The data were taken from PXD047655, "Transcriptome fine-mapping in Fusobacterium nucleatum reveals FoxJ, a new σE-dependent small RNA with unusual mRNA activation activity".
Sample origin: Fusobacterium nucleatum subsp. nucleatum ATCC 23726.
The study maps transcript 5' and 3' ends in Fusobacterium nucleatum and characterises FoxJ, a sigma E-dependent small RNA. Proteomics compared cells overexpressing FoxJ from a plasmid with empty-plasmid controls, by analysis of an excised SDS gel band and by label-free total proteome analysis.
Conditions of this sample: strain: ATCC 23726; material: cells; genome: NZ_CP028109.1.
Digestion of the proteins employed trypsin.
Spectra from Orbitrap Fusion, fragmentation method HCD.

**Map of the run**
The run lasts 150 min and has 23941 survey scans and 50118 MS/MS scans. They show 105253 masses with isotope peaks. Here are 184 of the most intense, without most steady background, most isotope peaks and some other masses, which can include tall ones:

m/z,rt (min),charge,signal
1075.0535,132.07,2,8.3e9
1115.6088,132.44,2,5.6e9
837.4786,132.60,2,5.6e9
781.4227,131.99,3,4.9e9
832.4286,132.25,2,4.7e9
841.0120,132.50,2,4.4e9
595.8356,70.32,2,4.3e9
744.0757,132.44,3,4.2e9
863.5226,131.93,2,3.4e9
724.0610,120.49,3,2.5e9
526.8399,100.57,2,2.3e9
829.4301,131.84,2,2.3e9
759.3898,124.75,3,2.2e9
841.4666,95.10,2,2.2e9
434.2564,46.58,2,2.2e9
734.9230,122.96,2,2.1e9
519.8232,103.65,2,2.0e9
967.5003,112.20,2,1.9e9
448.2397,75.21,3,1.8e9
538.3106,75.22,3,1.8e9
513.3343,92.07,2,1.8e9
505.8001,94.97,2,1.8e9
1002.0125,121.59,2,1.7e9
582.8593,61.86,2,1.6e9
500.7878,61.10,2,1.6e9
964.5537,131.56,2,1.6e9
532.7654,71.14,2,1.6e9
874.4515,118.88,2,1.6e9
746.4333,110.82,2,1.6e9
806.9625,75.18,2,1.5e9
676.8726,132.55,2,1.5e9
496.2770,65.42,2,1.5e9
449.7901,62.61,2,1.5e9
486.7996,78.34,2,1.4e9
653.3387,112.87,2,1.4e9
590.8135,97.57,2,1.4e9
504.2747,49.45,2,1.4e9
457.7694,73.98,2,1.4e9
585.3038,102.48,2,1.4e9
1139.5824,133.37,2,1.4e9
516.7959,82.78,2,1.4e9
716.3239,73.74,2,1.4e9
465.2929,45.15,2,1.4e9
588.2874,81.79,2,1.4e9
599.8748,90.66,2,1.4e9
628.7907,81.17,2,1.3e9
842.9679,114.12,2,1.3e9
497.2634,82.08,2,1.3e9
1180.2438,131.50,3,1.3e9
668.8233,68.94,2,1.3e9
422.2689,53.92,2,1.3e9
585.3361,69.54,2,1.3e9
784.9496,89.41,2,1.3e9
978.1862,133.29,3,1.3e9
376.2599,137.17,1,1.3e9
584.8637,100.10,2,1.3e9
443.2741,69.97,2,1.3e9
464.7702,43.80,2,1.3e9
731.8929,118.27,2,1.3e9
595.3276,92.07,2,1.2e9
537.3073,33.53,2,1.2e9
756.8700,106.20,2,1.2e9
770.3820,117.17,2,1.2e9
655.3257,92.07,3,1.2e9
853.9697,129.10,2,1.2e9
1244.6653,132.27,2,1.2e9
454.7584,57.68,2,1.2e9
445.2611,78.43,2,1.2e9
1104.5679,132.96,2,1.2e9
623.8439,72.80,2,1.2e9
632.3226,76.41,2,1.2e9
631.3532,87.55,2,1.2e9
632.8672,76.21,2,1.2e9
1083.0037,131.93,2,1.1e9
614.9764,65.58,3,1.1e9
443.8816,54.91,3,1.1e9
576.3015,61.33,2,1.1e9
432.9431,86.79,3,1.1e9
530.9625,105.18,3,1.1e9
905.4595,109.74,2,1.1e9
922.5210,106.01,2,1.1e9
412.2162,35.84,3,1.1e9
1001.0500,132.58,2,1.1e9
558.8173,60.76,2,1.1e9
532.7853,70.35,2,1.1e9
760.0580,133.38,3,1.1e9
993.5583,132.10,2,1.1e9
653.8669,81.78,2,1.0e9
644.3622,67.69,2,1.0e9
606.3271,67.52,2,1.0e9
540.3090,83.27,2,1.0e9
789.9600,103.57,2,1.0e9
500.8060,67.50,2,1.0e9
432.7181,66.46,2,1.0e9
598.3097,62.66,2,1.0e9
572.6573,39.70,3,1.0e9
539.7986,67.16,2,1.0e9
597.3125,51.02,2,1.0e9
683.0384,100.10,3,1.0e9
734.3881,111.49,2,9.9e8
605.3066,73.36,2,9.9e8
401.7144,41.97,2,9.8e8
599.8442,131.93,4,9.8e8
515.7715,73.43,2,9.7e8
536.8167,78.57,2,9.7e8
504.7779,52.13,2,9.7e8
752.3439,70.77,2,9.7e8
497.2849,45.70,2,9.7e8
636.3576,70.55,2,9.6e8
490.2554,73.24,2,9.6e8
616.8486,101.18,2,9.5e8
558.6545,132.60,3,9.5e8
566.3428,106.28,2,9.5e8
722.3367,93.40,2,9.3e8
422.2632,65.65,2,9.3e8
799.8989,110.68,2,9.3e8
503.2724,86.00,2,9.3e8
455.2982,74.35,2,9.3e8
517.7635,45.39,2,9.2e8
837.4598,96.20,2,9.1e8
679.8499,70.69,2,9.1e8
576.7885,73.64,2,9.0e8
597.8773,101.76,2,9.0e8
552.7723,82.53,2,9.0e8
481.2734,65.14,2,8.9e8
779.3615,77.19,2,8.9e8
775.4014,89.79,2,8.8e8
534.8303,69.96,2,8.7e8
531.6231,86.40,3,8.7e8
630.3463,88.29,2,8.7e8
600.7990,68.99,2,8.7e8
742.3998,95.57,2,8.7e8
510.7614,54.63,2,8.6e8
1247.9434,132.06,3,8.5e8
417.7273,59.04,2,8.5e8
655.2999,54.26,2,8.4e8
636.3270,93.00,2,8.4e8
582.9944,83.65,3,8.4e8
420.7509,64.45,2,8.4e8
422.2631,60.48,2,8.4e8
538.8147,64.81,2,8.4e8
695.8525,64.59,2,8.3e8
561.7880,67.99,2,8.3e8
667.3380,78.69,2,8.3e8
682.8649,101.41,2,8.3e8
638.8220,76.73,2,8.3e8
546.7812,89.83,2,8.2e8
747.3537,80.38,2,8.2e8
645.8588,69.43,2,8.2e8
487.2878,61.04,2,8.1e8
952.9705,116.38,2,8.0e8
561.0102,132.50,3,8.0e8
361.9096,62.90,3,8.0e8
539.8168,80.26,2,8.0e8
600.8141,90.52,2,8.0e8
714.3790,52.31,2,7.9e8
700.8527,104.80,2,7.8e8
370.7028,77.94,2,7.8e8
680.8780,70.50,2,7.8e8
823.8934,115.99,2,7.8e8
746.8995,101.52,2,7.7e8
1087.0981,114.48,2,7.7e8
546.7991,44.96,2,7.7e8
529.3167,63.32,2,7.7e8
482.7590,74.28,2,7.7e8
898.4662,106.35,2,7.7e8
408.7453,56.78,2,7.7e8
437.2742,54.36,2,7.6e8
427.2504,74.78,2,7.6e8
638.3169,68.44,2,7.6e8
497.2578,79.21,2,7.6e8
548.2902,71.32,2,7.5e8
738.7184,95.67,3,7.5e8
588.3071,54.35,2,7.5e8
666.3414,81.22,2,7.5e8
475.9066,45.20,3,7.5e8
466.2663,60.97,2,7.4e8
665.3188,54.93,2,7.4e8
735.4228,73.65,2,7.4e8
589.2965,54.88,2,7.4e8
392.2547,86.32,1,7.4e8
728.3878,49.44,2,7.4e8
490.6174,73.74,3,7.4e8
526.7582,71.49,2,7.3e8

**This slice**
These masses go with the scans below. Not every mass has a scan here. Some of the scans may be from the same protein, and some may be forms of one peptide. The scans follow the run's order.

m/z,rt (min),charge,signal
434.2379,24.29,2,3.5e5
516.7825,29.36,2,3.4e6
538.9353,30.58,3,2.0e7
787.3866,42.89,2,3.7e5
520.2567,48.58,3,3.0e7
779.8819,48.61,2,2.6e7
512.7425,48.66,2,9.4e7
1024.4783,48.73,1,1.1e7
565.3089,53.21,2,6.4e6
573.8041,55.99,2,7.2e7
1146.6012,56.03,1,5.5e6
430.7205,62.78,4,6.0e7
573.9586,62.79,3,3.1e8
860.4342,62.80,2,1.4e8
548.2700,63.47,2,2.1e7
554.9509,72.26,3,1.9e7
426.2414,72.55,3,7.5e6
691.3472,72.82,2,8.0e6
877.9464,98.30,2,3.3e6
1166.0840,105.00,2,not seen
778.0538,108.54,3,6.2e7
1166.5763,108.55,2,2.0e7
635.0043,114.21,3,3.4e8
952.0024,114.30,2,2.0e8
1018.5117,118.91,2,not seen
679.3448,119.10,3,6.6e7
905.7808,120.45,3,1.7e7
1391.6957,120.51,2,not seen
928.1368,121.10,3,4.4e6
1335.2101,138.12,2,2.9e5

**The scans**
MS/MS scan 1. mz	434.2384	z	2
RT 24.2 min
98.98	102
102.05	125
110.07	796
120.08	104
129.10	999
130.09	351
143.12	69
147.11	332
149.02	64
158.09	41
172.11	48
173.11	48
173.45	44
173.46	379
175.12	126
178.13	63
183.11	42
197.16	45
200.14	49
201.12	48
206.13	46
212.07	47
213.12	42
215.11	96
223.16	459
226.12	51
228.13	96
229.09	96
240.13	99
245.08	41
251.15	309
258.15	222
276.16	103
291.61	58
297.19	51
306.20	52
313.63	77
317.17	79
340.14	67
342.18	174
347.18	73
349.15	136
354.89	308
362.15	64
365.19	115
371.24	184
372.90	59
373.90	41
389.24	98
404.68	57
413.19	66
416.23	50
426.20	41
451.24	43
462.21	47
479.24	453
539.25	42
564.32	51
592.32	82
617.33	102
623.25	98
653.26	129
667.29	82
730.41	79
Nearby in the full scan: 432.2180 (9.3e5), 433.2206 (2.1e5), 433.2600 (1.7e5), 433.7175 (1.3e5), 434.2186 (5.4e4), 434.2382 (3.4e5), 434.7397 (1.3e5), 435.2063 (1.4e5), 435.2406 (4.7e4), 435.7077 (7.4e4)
First choice: HINNLEK (99%)
Fragment assignments:
- y(1), 147.11
- y(2), 276.16
- y(3), 389.24
- y(5), 617.33
- y(6), 730.41
- b(2), 251.15
- b(3), 365.19
- b(4), 479.24
- b(5), 592.32
- y(1)-18, 129.10
- y(1)-17, 130.09
- y(2)-18, 258.15
- b(3)-18, 347.18
- b(4)-17, 462.21
- a(2), 223.16
- a(4), 451.24
- a(5), 564.32
- internal IN-28, 200.14
- internal IN, 228.13
- internal NN, 229.09
- internal INN, 342.18
- imm E, 102.05
- imm H, 110.07

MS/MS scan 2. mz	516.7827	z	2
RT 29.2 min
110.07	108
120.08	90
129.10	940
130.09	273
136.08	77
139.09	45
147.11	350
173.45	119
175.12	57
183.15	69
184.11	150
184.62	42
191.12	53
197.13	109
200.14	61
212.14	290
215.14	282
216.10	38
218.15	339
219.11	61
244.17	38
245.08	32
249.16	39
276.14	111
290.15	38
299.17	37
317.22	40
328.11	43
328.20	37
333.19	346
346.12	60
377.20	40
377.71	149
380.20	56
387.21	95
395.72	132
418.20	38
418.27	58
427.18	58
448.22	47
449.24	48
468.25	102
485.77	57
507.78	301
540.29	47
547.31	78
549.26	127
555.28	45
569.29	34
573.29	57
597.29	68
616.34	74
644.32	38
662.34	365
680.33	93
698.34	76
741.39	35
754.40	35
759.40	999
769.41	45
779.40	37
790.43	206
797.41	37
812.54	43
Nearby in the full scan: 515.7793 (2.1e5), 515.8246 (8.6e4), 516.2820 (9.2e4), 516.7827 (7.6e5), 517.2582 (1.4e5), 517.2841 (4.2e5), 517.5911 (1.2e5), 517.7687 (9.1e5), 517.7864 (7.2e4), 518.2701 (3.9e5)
First choice: ELKDETVAK (99%)
Fragment assignments:
- y(1), 147.11
- y(2), 218.15
- y(3), 317.22
- y(4), 418.27
- y(5), 547.31
- y(6), 662.34
- y(7), 790.43
- y(7)^2+, 395.72
- y(1)-18, 129.10
- y(1)-17, 130.09
- y(2)-18, 200.14
- y(6)-18, 644.32
- y(7)-17^2+, 387.21
- b(4)-18, 468.25
- b(5)-18, 597.29
- b(6)-18, 698.34
- b(7)-18, 797.41
- a(2), 215.14
- precursor-18^2+, 507.78
- internal DET-18, 328.11
- internal DET, 346.12

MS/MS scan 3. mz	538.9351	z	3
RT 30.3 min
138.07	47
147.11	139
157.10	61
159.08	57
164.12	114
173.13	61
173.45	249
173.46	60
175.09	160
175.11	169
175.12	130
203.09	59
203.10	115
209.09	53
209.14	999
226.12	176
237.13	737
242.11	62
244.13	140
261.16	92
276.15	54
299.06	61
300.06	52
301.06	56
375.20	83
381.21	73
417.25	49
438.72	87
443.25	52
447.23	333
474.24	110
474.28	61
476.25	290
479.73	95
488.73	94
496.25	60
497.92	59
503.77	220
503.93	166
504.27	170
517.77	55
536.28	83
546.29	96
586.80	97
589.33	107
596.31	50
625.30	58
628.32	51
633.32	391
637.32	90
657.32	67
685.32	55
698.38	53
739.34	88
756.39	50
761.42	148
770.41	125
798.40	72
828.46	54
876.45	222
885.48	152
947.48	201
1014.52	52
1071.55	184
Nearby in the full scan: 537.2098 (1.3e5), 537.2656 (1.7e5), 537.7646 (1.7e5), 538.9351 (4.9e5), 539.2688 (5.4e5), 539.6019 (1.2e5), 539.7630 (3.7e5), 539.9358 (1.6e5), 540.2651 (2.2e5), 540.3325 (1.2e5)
First choice: unassigned

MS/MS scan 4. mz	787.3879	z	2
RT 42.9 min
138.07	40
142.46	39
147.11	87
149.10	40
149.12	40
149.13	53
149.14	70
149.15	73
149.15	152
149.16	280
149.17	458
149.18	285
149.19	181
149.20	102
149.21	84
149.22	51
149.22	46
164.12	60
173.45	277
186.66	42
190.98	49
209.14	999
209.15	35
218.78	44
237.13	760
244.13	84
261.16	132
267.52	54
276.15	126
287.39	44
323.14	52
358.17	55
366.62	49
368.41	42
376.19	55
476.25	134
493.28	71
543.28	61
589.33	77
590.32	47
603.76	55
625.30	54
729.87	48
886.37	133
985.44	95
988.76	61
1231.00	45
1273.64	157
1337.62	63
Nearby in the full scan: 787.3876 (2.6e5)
First choice: HVTTGEGGM(ox)VLTNNK (99%)
Fragment assignments:
- y(1), 147.11
- y(2), 261.16
- y(4), 476.25
- y(5), 589.33
- b(2), 237.13
- b(6), 625.30
- b(9), 886.37
- b(10), 985.44
- y(2)-17, 244.13
- y(3)-17, 358.17
- y(13)-64, 1273.64
- a(2), 209.14

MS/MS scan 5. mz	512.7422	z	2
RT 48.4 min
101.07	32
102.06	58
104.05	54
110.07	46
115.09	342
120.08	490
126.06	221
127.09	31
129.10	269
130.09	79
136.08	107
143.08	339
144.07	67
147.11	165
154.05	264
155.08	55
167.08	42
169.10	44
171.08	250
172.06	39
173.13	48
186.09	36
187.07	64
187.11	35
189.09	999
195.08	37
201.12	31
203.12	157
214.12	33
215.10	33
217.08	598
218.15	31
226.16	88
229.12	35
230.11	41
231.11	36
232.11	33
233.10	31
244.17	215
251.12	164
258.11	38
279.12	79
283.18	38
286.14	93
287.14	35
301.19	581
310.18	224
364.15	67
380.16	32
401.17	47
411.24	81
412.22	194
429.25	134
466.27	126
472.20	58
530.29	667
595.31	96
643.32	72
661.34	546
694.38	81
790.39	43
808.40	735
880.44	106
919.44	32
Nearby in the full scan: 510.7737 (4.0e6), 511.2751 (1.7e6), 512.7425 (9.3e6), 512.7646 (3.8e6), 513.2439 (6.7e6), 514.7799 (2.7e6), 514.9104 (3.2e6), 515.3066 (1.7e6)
First choice: SEFMTQGPK (99%)
Fragment assignments:
- y(1), 147.11
- y(2), 244.17
- y(3), 301.19
- y(4), 429.25
- y(5), 530.29
- y(6), 661.34
- y(7), 808.40
- b(2), 217.08
- b(3), 364.15
- y(1)-18, 129.10
- y(1)-17, 130.09
- y(2)-18, 226.16
- y(3)-18, 283.18
- y(4)-18, 411.24
- y(4)-17, 412.22
- y(6)-18, 643.32
- y(7)-18, 790.39
- y(8)-18, 919.44
- a(2), 189.09
- internal GP-28, 127.09
- internal GP, 155.08
- internal QG, 186.09
- internal TQ, 230.11
- internal MT, 233.10
- internal FM-28, 251.12
- internal FM, 279.12
- internal TQG, 287.14
- internal FMT, 380.16
- imm Q, 101.07
- imm E, 102.06
- imm M, 104.05
- imm F, 120.08

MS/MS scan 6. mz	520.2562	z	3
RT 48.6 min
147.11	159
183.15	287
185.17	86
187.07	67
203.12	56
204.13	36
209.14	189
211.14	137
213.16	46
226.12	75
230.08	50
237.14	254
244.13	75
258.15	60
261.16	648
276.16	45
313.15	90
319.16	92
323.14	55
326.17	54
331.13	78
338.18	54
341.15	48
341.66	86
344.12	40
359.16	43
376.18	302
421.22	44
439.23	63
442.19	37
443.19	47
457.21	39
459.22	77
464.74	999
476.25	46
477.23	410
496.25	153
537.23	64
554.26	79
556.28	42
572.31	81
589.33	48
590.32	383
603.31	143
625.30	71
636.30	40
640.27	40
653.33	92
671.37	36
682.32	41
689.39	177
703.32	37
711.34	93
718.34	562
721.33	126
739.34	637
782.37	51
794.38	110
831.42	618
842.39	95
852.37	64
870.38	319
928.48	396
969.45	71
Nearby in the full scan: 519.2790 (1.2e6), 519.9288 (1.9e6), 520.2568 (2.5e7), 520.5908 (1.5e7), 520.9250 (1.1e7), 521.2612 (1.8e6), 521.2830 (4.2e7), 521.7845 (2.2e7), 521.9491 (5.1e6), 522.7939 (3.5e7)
Against scan 4, this peptide measures about 15.01 Da lighter. Recurring here: scan 4's b(2), b(6), y(1) and y(2).
First choice: HVTTGEGGMVLTN(deam)NK (95%)
Fragment assignments:
- y(1), 147.11
- y(2), 261.16
- y(3), 376.18
- y(4), 477.23
- y(5), 590.32
- y(6), 689.39
- b(2), 237.14
- b(3), 338.18
- b(4), 439.23
- b(5), 496.25
- b(6), 625.30
- b(6)^2+, 313.15
- b(7), 682.32
- b(7)^2+, 341.66
- b(8), 739.34
- b(9), 870.38
- b(10), 969.45
- y(2)-17, 244.13
- y(3)-17, 359.16
- y(4)-18, 459.22
- y(5)-18, 572.31
- y(6)-18, 671.37
- b(4)-18, 421.22
- b(8)-18, 721.33
- b(9)-18, 852.37
- a(2), 209.14
- a(8), 711.34
- a(9), 842.39
- internal VL-28, 185.17
- internal GE, 187.07
- internal VL, 213.16
- internal N(deam)N, 230.08
- internal TN(deam)N, 331.13

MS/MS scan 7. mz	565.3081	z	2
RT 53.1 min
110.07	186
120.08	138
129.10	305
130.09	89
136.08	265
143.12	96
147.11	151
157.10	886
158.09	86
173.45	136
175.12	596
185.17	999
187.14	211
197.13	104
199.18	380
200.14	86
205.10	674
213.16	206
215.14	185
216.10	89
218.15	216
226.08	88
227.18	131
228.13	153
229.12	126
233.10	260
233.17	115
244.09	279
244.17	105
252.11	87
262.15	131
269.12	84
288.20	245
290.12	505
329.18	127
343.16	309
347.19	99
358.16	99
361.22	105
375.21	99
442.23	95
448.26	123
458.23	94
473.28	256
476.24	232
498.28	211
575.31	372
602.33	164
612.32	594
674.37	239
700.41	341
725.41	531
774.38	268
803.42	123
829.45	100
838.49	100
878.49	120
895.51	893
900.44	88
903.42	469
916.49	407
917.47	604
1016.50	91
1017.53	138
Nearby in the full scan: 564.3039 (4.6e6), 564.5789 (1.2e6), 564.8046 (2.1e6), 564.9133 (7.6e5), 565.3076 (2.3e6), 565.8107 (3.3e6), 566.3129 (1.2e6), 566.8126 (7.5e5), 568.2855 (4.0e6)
First choice: VINEVVEEAK (99%)
Fragment assignments:
- y(1), 147.11
- y(2), 218.15
- y(3), 347.19
- y(4), 476.24
- y(5), 575.31
- y(6), 674.37
- y(7), 803.42
- y(8), 917.47
- b(2), 213.16
- y(1)-18, 129.10
- y(1)-17, 130.09
- y(2)-18, 200.14
- y(3)-18, 329.18
- y(4)-18, 458.23
- y(8)-17, 900.44
- a(2), 185.17
- internal NEV, 343.16
- internal VEE, 358.16
- internal NEVV, 442.23
Probable second peptide in the scan: TMGLINHVSR, 2+, precursor 564.30. Ions: y(1) 175.12, b(2) 233.10, y(2) 262.15, b(3) 290.12, y(3) 361.22, y(4) 498.28, y(5) 612.32, y(6) 725.41, y(7) 838.49, y(8) 895.51

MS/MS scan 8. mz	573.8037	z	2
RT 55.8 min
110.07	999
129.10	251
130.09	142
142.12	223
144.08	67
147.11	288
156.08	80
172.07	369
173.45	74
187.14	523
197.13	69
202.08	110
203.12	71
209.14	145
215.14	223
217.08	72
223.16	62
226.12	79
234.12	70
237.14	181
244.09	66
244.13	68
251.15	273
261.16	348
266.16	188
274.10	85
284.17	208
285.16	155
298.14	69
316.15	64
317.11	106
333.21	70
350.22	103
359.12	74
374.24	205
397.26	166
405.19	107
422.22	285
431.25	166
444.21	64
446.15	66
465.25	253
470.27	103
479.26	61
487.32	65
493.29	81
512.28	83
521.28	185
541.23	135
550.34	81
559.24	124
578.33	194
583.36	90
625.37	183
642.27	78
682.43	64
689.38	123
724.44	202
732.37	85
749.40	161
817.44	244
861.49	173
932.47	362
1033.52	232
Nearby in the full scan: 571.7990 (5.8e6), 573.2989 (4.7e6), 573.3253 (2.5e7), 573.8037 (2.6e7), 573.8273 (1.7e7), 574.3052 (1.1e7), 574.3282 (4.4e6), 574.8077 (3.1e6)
First choice: ITDGADSLINK (99%)
Fragment assignments:
- y(1), 147.11
- y(2), 261.16
- y(3), 374.24
- y(4), 487.32
- y(6), 689.38
- y(8), 817.44
- y(9), 932.47
- y(10), 1033.52
- b(2), 215.14
- y(1)-18, 129.10
- y(1)-17, 130.09
- y(2)-17, 244.13
- b(2)-18, 197.13
- b(7)-18, 642.27
- a(2), 187.14
- internal DGA, 244.09
- internal TDG, 274.10
- internal DSL-18, 298.14
- internal DSL, 316.15
- internal DGAD, 359.12
Probable second peptide in the scan: NGIHVIDLHK, 2+, precursor 573.33. Ions: b(2) 172.07, y(2) 284.17, b(3) 285.16, y(3) 397.26, b(4) 422.22, y(4) 512.28, b(5) 521.28, y(5) 625.37, y(6) 724.44, b(7) 749.40, y(7) 861.49

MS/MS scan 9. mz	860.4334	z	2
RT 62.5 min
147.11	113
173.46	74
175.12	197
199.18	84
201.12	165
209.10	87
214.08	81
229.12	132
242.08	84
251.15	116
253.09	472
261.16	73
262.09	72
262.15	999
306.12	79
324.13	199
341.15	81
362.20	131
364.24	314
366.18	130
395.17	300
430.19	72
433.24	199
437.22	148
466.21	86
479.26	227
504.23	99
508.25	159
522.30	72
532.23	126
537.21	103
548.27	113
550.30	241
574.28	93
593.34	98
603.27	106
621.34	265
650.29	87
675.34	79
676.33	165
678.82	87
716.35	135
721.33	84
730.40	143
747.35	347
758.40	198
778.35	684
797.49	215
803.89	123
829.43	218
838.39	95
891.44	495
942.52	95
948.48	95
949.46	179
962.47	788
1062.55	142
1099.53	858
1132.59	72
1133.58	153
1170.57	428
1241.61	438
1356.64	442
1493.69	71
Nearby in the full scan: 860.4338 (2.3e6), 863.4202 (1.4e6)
First choice: ILHDAAHAIGAIC(cam)DSR (99%)
Fragment assignments:
- y(1), 175.12
- y(2), 262.15
- y(4), 537.21
- y(5), 650.29
- y(6), 721.33
- y(7), 778.35
- y(8), 891.44
- y(9), 962.47
- y(10), 1099.53
- y(11), 1170.57
- y(12), 1241.61
- y(13), 1356.64
- y(13)^2+, 678.82
- y(14), 1493.69
- y(14)^2+, 747.35
- y(15)^2+, 803.89
- b(3), 364.24
- b(4), 479.26
- b(5), 550.30
- b(6), 621.34
- b(7), 758.40
- b(8), 829.43
- b(9), 942.52
- y(8)-18^2+, 437.22
- a(2), 199.18
- a(5), 522.30
- a(6), 593.34
- a(7), 730.40
- internal AH, 209.10
- internal LH, 251.15
- internal HD, 253.09
- internal HDA, 324.13
- internal LHD, 366.18
- internal HDAA, 395.17

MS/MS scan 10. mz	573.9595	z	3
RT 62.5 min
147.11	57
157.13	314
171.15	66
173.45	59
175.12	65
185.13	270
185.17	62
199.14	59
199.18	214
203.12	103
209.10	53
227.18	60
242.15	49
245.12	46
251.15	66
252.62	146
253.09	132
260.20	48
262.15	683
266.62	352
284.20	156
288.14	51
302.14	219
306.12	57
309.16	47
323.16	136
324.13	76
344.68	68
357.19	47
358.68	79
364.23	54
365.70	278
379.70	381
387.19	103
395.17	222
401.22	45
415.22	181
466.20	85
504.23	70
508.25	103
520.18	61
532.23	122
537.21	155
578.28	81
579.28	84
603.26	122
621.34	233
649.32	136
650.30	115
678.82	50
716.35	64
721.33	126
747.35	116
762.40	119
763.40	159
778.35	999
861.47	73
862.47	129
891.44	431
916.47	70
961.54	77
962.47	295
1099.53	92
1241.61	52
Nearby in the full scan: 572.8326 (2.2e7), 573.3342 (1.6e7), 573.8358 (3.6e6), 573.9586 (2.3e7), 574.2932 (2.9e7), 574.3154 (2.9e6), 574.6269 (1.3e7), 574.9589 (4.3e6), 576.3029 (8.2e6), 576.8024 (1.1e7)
Same neutral mass as scan 9, at another charge and at about the same time. Shared peaks include scan 9's y(6), y(7), y(8), y(9), y(10), y(12), y(13)^2+ and y(14)^2+.
First choice: ILHDAAHAIGAIC(cam)DSR (99%)
Fragment assignments:
- y(1), 175.12
- y(2), 262.15
- y(4), 537.21
- y(6), 721.33
- y(7), 778.35
- y(8), 891.44
- y(9), 962.47
- y(10), 1099.53
- y(12), 1241.61
- y(13)^2+, 678.82
- y(14)^2+, 747.35
- b(2), 227.18
- b(3), 364.23
- b(6), 621.34
- b(7)^2+, 379.70
- b(8)^2+, 415.22
- y(2)-17, 245.12
- y(4)-17, 520.18
- a(2), 199.18
- internal AH, 209.10
- internal AIG, 242.15
- internal LH, 251.15
- internal HD, 253.09
- internal HDA, 324.13
- internal HDAA, 395.17
Probable second peptide in the scan: AIVVLASTQDK, 2+, precursor 572.83. Ions: y(1) 147.11, b(2) 185.13, b(3) 284.20, y(5) 578.28, y(6) 649.32, y(7) 762.40, y(8) 861.47

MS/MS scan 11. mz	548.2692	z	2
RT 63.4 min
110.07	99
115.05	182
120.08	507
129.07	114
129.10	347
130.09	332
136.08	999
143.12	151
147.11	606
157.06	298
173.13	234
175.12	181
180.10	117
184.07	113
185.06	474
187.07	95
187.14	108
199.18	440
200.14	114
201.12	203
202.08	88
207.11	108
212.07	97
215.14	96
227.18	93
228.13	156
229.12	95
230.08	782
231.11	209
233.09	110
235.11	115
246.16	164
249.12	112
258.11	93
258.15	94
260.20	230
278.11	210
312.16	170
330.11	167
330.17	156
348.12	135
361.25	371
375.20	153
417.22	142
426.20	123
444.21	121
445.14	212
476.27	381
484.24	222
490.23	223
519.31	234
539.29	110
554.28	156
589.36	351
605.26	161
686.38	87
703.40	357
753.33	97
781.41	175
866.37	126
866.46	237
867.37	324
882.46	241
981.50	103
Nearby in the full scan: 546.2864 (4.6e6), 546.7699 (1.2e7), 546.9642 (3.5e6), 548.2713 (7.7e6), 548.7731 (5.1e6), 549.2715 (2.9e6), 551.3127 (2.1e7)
First choice: NN(deam)YNIDTIK (70%) or N(deam)NYNIDTIK (30%)
Fragment assignments (first sequence):
- y(1), 147.11
- y(2), 260.20
- y(3), 361.25
- y(4), 476.27
- y(5), 589.36
- y(6), 703.40
- y(7), 866.46
- b(2), 230.08
- y(1)-18, 129.10
- y(1)-17, 130.09
- y(6)-17, 686.38
- b(2)-18, 212.07
- a(2), 202.08
- internal IDT-18, 312.16
- internal IDT, 330.17
- internal NIDT, 444.21
- imm Y, 136.08

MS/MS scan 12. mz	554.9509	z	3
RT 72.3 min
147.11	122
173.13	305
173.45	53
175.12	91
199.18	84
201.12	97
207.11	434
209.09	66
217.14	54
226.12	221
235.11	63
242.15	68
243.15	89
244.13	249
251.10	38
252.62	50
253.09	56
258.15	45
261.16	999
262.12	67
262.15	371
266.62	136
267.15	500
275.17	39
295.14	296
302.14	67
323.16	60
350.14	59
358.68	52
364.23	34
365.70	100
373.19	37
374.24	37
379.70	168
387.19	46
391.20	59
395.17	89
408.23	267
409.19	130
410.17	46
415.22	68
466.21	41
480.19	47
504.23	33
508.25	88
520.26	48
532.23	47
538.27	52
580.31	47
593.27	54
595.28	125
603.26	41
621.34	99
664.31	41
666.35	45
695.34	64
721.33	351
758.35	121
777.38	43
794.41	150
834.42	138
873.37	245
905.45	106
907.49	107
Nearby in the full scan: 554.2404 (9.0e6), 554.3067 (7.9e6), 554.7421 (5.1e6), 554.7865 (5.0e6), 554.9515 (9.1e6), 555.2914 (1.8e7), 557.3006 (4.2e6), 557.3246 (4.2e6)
Against scan 9, this peptide measures about 57.02 Da lighter. Shared peaks include scan 9's b(3), b(6), y(1) and y(2). Moved by the same mass: that scan's y(4) to 480.19, y(5) to 593.27, y(6) to 664.31, y(7) to 721.33, y(8) to 834.42.
First choice: ILHDAAHAIGAICDSR (99%)
Fragment assignments:
- y(1), 175.12
- y(2), 262.15
- y(4), 480.19
- y(5), 593.27
- y(6), 664.31
- y(7), 721.33
- y(8), 834.42
- y(9), 905.45
- b(3), 364.23
- b(6), 621.34
- b(7)^2+, 379.70
- b(8)^2+, 415.22
- a(2), 199.18
- internal AIG, 242.15
- internal HDAA, 395.17

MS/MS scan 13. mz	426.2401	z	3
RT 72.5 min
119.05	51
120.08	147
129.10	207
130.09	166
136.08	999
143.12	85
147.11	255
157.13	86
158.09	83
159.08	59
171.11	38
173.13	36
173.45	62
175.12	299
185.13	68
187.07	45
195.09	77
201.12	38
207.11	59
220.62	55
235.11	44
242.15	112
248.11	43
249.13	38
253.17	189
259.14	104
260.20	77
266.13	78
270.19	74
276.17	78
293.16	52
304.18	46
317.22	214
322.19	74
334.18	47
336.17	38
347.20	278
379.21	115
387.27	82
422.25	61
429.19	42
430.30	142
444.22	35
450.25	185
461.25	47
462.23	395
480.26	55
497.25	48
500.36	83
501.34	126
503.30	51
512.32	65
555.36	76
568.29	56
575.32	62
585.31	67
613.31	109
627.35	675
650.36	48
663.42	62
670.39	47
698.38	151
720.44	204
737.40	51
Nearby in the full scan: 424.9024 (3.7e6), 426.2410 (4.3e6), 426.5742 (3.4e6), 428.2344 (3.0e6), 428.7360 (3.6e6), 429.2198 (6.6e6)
First choice: ALHGAYYALGLK (99%)
Fragment assignments:
- y(1), 147.11
- y(2), 260.20
- y(3), 317.22
- y(4), 430.30
- y(5), 501.34
- b(2), 185.13
- b(3), 322.19
- b(4), 379.21
- b(5), 450.25
- b(6), 613.31
- y(1)-18, 129.10
- y(1)-17, 130.09
- b(3)-18, 304.18
- a(2), 157.13
- a(5), 422.25
- a(6), 585.31
- internal ALG, 242.15
- internal HGA, 266.13
- internal HGAY, 429.19
- imm Y, 136.08

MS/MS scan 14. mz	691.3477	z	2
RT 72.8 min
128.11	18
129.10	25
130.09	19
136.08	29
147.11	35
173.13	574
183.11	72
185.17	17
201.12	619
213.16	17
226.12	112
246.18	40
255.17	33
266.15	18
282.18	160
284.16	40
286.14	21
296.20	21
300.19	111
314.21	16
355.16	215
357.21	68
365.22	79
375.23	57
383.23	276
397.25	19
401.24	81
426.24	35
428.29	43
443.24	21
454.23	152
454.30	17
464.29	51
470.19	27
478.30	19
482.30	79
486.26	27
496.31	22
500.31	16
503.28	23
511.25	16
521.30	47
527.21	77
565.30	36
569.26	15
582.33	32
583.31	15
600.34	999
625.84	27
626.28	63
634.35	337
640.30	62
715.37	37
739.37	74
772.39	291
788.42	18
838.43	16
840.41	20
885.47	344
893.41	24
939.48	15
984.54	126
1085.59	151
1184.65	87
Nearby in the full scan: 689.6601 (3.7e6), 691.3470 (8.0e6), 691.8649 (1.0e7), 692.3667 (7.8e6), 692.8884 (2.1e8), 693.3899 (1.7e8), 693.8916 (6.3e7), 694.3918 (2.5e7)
First choice: unassigned

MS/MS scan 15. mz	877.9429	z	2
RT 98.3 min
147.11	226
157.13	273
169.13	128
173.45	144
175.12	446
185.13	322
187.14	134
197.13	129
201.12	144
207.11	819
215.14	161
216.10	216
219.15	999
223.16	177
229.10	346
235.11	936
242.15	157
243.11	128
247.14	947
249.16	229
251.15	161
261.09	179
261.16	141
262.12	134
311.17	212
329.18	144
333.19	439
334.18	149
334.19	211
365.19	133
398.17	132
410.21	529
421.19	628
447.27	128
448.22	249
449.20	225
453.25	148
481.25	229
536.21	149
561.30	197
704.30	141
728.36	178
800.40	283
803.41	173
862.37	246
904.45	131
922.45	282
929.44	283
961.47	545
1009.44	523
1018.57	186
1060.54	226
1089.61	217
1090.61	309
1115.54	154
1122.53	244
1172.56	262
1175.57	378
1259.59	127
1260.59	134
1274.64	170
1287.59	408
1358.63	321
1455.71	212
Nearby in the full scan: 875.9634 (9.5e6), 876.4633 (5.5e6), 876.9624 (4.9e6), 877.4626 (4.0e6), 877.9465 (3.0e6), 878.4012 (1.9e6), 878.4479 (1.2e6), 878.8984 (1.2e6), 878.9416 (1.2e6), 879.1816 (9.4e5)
First choice: FVYAVDVGTNQLDWK (99%)
Fragment assignments:
- y(1), 147.11
- y(2), 333.19
- y(3), 448.22
- y(4), 561.30
- y(6), 803.41
- y(7), 904.45
- y(8), 961.47
- y(9), 1060.54
- y(10), 1175.57
- y(11), 1274.64
- b(2), 247.14
- b(3), 410.21
- b(4), 481.25
- a(2), 219.15
- a(4), 453.25
- internal VYA, 334.18
- internal YAVD, 449.20

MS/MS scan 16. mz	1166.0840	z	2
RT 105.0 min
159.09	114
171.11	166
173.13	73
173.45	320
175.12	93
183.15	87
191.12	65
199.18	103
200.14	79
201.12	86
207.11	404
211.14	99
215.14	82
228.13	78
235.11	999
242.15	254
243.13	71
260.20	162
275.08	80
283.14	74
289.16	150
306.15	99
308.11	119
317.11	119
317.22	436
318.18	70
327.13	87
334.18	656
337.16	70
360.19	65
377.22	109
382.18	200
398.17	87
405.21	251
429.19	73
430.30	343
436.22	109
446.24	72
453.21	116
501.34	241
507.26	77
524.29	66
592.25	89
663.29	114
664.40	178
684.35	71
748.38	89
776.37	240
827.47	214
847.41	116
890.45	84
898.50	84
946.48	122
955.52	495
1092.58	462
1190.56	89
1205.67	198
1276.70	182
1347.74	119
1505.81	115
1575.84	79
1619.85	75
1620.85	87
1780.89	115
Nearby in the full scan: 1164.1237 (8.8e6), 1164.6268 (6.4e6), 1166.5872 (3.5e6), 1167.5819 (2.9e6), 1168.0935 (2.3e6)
Compared with scan 13, this peptide measures about 1054.45 Da heavier. The peaks in common include scan 13's y(2), y(3), y(4) and y(5).
First choice: YAVAFC(cam)NGTAALHGAYYALGLK (99%)
Fragment assignments:
- y(2), 260.20
- y(3), 317.22
- y(4), 430.30
- y(5), 501.34
- y(6), 664.40
- y(7), 827.47
- y(8), 898.50
- y(9), 955.52
- y(10), 1092.58
- y(11), 1205.67
- y(12), 1276.70
- y(13), 1347.74
- y(15), 1505.81
- y(16), 1619.85
- y(17)^2+, 890.45
- b(2), 235.11
- b(3), 334.18
- b(4), 405.21
- a(2), 207.11
- a(4), 377.22
- internal AV, 171.11
- internal AVA, 242.15
- internal C(cam)N, 275.08
- internal FC(cam), 308.11
- internal VAF, 318.18
- internal YY, 327.13
- internal AYY, 398.17
- internal HGAY, 429.19
- y(16) 13C, 1620.85

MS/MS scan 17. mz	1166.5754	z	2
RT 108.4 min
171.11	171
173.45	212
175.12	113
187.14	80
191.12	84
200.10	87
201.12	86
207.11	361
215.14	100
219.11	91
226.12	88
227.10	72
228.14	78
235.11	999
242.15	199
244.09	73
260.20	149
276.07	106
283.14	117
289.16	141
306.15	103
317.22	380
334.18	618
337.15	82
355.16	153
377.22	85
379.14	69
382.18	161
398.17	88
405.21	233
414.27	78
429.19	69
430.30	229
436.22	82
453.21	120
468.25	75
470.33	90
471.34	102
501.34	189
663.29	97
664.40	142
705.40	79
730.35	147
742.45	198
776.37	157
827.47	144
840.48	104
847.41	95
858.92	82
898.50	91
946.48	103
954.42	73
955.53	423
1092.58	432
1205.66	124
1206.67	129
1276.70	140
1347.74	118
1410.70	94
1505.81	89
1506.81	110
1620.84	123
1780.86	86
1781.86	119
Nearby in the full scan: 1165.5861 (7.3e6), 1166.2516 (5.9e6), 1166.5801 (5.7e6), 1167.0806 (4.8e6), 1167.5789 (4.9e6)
Against scan 16, this peptide measures about 0.98 Da heavier. Recurring here: scan 16's y(7), y(8), y(9), y(10), y(11), y(12), y(13) and y(15). Shifted by that mass: scan 16's y(16) to 1620.84.
First choice: YAVAFC(cam)N(deam)GTAALHGAYYALGLK (98%)
Fragment assignments:
- y(2), 260.20
- y(3), 317.22
- y(4), 430.30
- y(5), 501.34
- y(6), 664.40
- y(7), 827.47
- y(8), 898.50
- y(9), 955.53
- y(10), 1092.58
- y(11), 1205.66
- y(12), 1276.70
- y(13), 1347.74
- y(15), 1505.81
- y(16), 1620.84
- y(17), 1780.86
- b(2), 235.11
- b(3), 334.18
- b(4), 405.21
- a(2), 207.11
- a(4), 377.22
- internal AV, 171.11
- internal AF-28, 191.12
- internal AF, 219.11
- internal AVA, 242.15
- internal C(cam)N(deam), 276.07
- internal AFC(cam), 379.14
- internal AYY, 398.17
- internal HGAY, 429.19
- y(11) 13C, 1206.67
- y(15) 13C, 1506.81
- y(17) 13C, 1781.86

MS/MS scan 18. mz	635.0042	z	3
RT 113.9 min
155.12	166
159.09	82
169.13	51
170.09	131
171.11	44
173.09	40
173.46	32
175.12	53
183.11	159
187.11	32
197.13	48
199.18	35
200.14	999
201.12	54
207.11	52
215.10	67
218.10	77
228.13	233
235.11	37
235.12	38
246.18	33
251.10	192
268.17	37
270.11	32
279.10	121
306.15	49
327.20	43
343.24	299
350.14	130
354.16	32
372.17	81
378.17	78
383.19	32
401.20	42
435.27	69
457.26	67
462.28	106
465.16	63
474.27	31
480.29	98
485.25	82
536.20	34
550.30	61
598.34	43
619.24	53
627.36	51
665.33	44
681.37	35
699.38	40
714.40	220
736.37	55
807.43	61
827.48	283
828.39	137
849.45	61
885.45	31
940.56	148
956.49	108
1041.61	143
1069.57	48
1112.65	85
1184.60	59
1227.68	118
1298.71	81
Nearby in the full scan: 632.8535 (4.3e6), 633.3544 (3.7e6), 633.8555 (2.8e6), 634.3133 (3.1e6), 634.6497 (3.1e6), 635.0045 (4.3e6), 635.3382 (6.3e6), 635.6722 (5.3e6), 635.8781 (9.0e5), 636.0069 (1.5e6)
First choice: NIVDYADATILSFHPVK (99%)
Fragment assignments:
- y(2), 246.18
- y(3), 343.24
- y(4), 480.29
- y(5), 627.36
- y(6), 714.40
- y(7), 827.48
- y(8), 940.56
- y(9), 1041.61
- y(10), 1112.65
- y(11), 1227.68
- y(12), 1298.71
- b(2), 228.13
- b(3), 327.20
- y(4)-18, 462.28
- a(2), 200.14
- internal PV-28, 169.13
- internal AT, 173.09
- internal LS-18, 183.11
- internal VD-28, 187.11
- internal PV, 197.13
- internal LS, 201.12
- internal YA-28, 207.11
- internal VD, 215.10
- internal YA, 235.11
- internal HP, 235.12
- internal DY-28, 251.10
- internal DY, 279.10
- internal DYA, 350.14
- internal SFH-18, 354.16
- internal SFH, 372.17
- internal VDY, 378.17
- internal DATI, 401.20
- internal DYAD, 465.16
- internal LSFH, 485.25
Probable second peptide in the scan: NMWTALDIKYDDFIR, 3+, precursor 634.31. Ions: y(1) 175.12, y(3) 435.27, y(4) 550.30, y(5) 665.33, y(6) 828.39, y(7) 956.49, y(8) 1069.57, y(9) 1184.60

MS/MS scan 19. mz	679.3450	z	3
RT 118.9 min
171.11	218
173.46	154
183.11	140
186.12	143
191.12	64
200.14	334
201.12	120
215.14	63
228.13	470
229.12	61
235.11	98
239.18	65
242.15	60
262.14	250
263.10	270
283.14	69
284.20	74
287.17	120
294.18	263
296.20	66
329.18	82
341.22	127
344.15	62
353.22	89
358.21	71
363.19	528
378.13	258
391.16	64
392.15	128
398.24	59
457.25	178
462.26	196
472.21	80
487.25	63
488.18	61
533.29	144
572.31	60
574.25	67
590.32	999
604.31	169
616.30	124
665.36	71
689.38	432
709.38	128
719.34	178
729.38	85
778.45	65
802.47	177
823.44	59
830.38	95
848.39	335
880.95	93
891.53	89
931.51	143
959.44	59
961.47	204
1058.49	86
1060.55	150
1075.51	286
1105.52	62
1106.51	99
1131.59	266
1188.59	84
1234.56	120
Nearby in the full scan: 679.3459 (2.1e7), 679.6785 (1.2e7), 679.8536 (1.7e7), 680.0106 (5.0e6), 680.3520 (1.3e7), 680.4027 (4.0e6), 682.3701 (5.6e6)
First choice: GAFDDLTGKAEELVGAVTDK (99%)
Fragment assignments:
- y(2), 262.14
- y(3), 363.19
- y(4), 462.26
- y(5), 533.29
- y(6), 590.32
- y(7), 689.38
- y(8), 802.47
- y(9), 931.51
- y(10), 1060.55
- y(11), 1131.59
- y(14)^2+, 709.38
- y(16)^2+, 823.44
- y(17)^2+, 880.95
- b(4), 391.16
- b(11), 1105.52
- b(12), 1234.56
- y(6)-18, 572.31
- b(5)-18, 488.18
- internal VT-18, 183.11
- internal GK, 186.12
- internal KA, 200.14
- internal VT, 201.12
- internal LT, 215.14
- internal VGA, 228.13
- internal DL, 229.12
- internal FD-28, 235.11
- internal FD, 263.10
- internal TGK, 287.17
- internal KAE, 329.18
- internal LVGA, 341.22
- internal DDL, 344.15
- internal TGKA, 358.21
- internal FDD, 378.13
Probable second peptide in the scan: GLLNIEDFYFK, 2+, precursor 679.85. Ions: b(2) 171.11, b(3) 284.20, y(2) 294.18, b(4) 398.24, y(3) 457.25, y(4) 604.31, y(5) 719.34, y(6) 848.39, y(7) 961.47, y(8) 1075.51, y(9) 1188.59

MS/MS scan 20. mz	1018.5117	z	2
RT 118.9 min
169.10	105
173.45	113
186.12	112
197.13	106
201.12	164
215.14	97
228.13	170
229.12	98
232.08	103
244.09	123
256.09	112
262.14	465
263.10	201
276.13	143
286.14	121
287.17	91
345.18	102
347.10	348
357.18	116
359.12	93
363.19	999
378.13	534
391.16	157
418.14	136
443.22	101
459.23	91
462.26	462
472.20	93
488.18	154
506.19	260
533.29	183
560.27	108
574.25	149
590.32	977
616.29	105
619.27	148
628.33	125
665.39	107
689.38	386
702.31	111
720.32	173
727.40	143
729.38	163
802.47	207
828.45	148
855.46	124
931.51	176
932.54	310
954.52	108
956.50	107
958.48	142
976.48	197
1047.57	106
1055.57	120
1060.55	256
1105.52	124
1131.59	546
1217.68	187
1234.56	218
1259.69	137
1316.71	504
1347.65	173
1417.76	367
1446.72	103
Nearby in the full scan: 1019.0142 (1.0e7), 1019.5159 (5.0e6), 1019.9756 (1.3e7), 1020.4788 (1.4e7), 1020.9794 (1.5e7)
Same neutral mass as scan 19, at another charge and at about the same time. Shared peaks include scan 19's y(4), y(5), y(6), y(7), y(8), y(9), y(10) and y(11).
First choice: GAFDDLTGKAEELVGAVTDK (99%)
Fragment assignments:
- y(2), 262.14
- y(3), 363.19
- y(4), 462.26
- y(5), 533.29
- y(6), 590.32
- y(7), 689.38
- y(8), 802.47
- y(9), 931.51
- y(10), 1060.55
- y(11), 1131.59
- y(12), 1259.69
- y(13), 1316.71
- y(14), 1417.76
- b(3), 276.13
- b(4), 391.16
- b(5), 506.19
- b(6), 619.27
- b(7), 720.32
- b(10), 976.48
- b(11), 1105.52
- b(12), 1234.56
- b(13), 1347.65
- b(14), 1446.72
- y(3)-18, 345.18
- b(5)-18, 488.18
- b(7)-18, 702.31
- internal GK, 186.12
- internal LT-18, 197.13
- internal VT, 201.12
- internal LT, 215.14
- internal VGA, 228.13
- internal DL, 229.12
- internal FD, 263.10
- internal TGK, 287.17
- internal FDD, 378.13
- internal AEEL, 443.22

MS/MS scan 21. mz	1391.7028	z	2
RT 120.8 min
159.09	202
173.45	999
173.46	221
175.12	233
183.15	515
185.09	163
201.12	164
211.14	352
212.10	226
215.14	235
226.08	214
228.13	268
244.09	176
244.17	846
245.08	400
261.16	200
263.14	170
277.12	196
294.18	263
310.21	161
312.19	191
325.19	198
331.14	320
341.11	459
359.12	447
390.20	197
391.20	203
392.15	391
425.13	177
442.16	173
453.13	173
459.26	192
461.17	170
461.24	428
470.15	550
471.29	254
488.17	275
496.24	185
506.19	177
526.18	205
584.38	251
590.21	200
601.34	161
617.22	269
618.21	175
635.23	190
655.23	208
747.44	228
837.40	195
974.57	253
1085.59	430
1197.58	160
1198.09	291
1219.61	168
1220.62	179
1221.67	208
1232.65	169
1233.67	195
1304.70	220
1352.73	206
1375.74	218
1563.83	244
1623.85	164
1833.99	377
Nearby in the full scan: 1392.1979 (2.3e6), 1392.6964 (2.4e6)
First choice: ENDEFITTPITFAASGNGGLYLGGIPK (90%)
Fragment assignments:
- y(2), 244.17
- y(5), 471.29
- y(6), 584.38
- y(7), 747.44
- y(10), 974.57
- b(2), 244.09
- b(3), 359.12
- b(4), 488.17
- b(5), 635.23
- b(2)-18, 226.08
- b(3)-18, 341.11
- b(4)-18, 470.15
- b(5)-18, 617.22
- b(5)-17, 618.21
- internal GGL, 228.13
- internal TPI-18, 294.18
- internal TPI, 312.19
- internal GGIP, 325.19
- internal EFI, 390.20
- internal TFAA, 391.20
- internal DEF, 392.15
- internal PITF, 459.26
- internal NDEF, 506.19
- internal PITFAA, 601.34

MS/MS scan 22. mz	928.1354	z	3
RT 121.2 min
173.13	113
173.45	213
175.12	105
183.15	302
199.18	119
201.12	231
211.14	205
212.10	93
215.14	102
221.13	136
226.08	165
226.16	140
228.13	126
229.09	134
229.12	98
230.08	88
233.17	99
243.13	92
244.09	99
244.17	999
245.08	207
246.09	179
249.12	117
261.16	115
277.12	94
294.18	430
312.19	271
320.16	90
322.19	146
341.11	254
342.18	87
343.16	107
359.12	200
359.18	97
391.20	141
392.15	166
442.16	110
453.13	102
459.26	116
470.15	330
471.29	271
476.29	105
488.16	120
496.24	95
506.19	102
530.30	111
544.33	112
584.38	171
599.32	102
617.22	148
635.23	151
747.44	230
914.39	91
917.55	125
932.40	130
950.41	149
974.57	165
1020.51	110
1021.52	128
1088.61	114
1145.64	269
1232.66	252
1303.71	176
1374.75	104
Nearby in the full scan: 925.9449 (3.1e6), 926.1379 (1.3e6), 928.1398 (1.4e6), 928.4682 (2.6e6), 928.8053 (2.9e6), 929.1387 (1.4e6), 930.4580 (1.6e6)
Same neutral mass as scan 21, in a different charge state and at about the same time. The peaks in common include scan 21's b(3), b(4), b(5), y(2), y(5), y(6), y(7) and y(10).
First choice: ENDEFITTPITFAASGNGGLYLGGIPK (99%)
Fragment assignments:
- y(2), 244.17
- y(5), 471.29
- y(6), 584.38
- y(7), 747.44
- y(9), 917.55
- y(10), 974.57
- y(11), 1088.61
- y(12), 1145.64
- y(13), 1232.66
- y(14), 1303.71
- y(15), 1374.75
- b(2), 244.09
- b(3), 359.12
- b(4), 488.16
- b(5), 635.23
- b(8), 950.41
- y(2)-18, 226.16
- b(2)-18, 226.08
- b(3)-18, 341.11
- b(4)-18, 470.15
- b(5)-18, 617.22
- b(8)-18, 932.40
- internal PI-28, 183.15
- internal PI, 211.14
- internal IT, 215.14
- internal TF-28, 221.13
- internal GGL, 228.13
- internal GNG, 229.09
- internal ND, 230.08
- internal FI-28, 233.17
- internal DE, 245.08
- internal TF, 249.12
- internal FI, 261.16
- internal EF, 277.12
- internal TPI-18, 294.18
- internal TPI, 312.19
- internal TFA, 320.16
- internal NGGL, 342.18
- internal TFAA, 391.20
- internal DEF, 392.15
- internal PITF, 459.26
- internal NDEF, 506.19
- internal PITFA, 530.30

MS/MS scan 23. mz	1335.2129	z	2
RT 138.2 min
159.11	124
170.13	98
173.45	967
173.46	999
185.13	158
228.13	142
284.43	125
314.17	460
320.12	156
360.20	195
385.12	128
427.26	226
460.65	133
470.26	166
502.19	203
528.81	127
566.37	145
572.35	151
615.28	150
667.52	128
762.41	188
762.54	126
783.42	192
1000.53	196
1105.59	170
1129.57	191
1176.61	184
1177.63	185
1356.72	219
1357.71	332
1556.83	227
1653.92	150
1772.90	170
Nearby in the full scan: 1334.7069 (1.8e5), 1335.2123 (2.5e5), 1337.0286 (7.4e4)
First choice: unknown

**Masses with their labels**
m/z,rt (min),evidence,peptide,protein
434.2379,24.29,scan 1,HINNLEK,tlyA
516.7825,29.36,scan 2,ELKDETVAK,Late embryogenesis abundant protein (D5RE16)
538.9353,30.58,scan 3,no label,-
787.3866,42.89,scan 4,HVTTGEGGM(ox)VLTNNK,pseC
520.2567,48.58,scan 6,HVTTGEGGMVLTN(deam)NK,pseC
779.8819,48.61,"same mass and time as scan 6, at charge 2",HVTTGEGGMVLTN(deam)NK,pseC
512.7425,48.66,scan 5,SEFMTQGPK,pseC
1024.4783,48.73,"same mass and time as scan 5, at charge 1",SEFMTQGPK,pseC
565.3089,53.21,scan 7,VINEVVEEAK,tlyA
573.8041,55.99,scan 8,ITDGADSLINK,Late embryogenesis abundant protein (D5RE16)
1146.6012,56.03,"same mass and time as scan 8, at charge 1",ITDGADSLINK,Late embryogenesis abundant protein (D5RE16)
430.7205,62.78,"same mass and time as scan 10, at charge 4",ILHDAAHAIGAIC(cam)DSR,pseC
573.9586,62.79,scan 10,ILHDAAHAIGAIC(cam)DSR,pseC
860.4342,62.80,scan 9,ILHDAAHAIGAIC(cam)DSR,pseC
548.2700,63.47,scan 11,NN(deam)YNIDTIK (site uncertain),pseC
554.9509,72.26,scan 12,ILHDAAHAIGAICDSR,pseC
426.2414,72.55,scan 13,ALHGAYYALGLK,pseC
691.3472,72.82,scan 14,no label,-
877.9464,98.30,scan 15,FVYAVDVGTNQLDWK,tlyA
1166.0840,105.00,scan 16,YAVAFC(cam)NGTAALHGAYYALGLK,pseC
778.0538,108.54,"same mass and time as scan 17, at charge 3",YAVAFC(cam)N(deam)GTAALHGAYYALGLK,pseC
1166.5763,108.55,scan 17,YAVAFC(cam)N(deam)GTAALHGAYYALGLK,pseC
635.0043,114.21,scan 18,NIVDYADATILSFHPVK,pseC
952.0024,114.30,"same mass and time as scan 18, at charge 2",NIVDYADATILSFHPVK,pseC
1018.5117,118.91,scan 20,GAFDDLTGKAEELVGAVTDK,Late embryogenesis abundant protein (D5RE16)
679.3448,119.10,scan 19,GAFDDLTGKAEELVGAVTDK,Late embryogenesis abundant protein (D5RE16)
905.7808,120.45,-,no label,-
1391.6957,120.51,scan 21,ENDEFITTPITFAASGNGGLYLGGIPK,pseC
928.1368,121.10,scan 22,ENDEFITTPITFAASGNGGLYLGGIPK,pseC
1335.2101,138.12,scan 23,no label,-

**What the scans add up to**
- Scans 1, 7 and 15: 3 peptides of Putative ribosomal RNA large subunit methyltransferase J (tlyA, D5RD54). These scans cover residues 112-126, 140-146 and 211-220 of its 266 residues.
- Scans 2, 8, 19 and 20: 3 peptides of Late embryogenesis abundant protein (HMPREF0397_1451, D5RE16). These scans cover residues 2-21, 24-32 and 84-94 of its 96 residues.
- Scans 4, 5, 6, 9, 10, 11, 12, 13, 16, 17, 18, 21 and 22: 8 peptides of UDP-4-keto-6-deoxy-N-acetylglucosamine 4-aminotransferase (pseC, D5RFF7). These scans cover residues 25-33, 49-97, 104-112 and 152-199 of its 400 residues.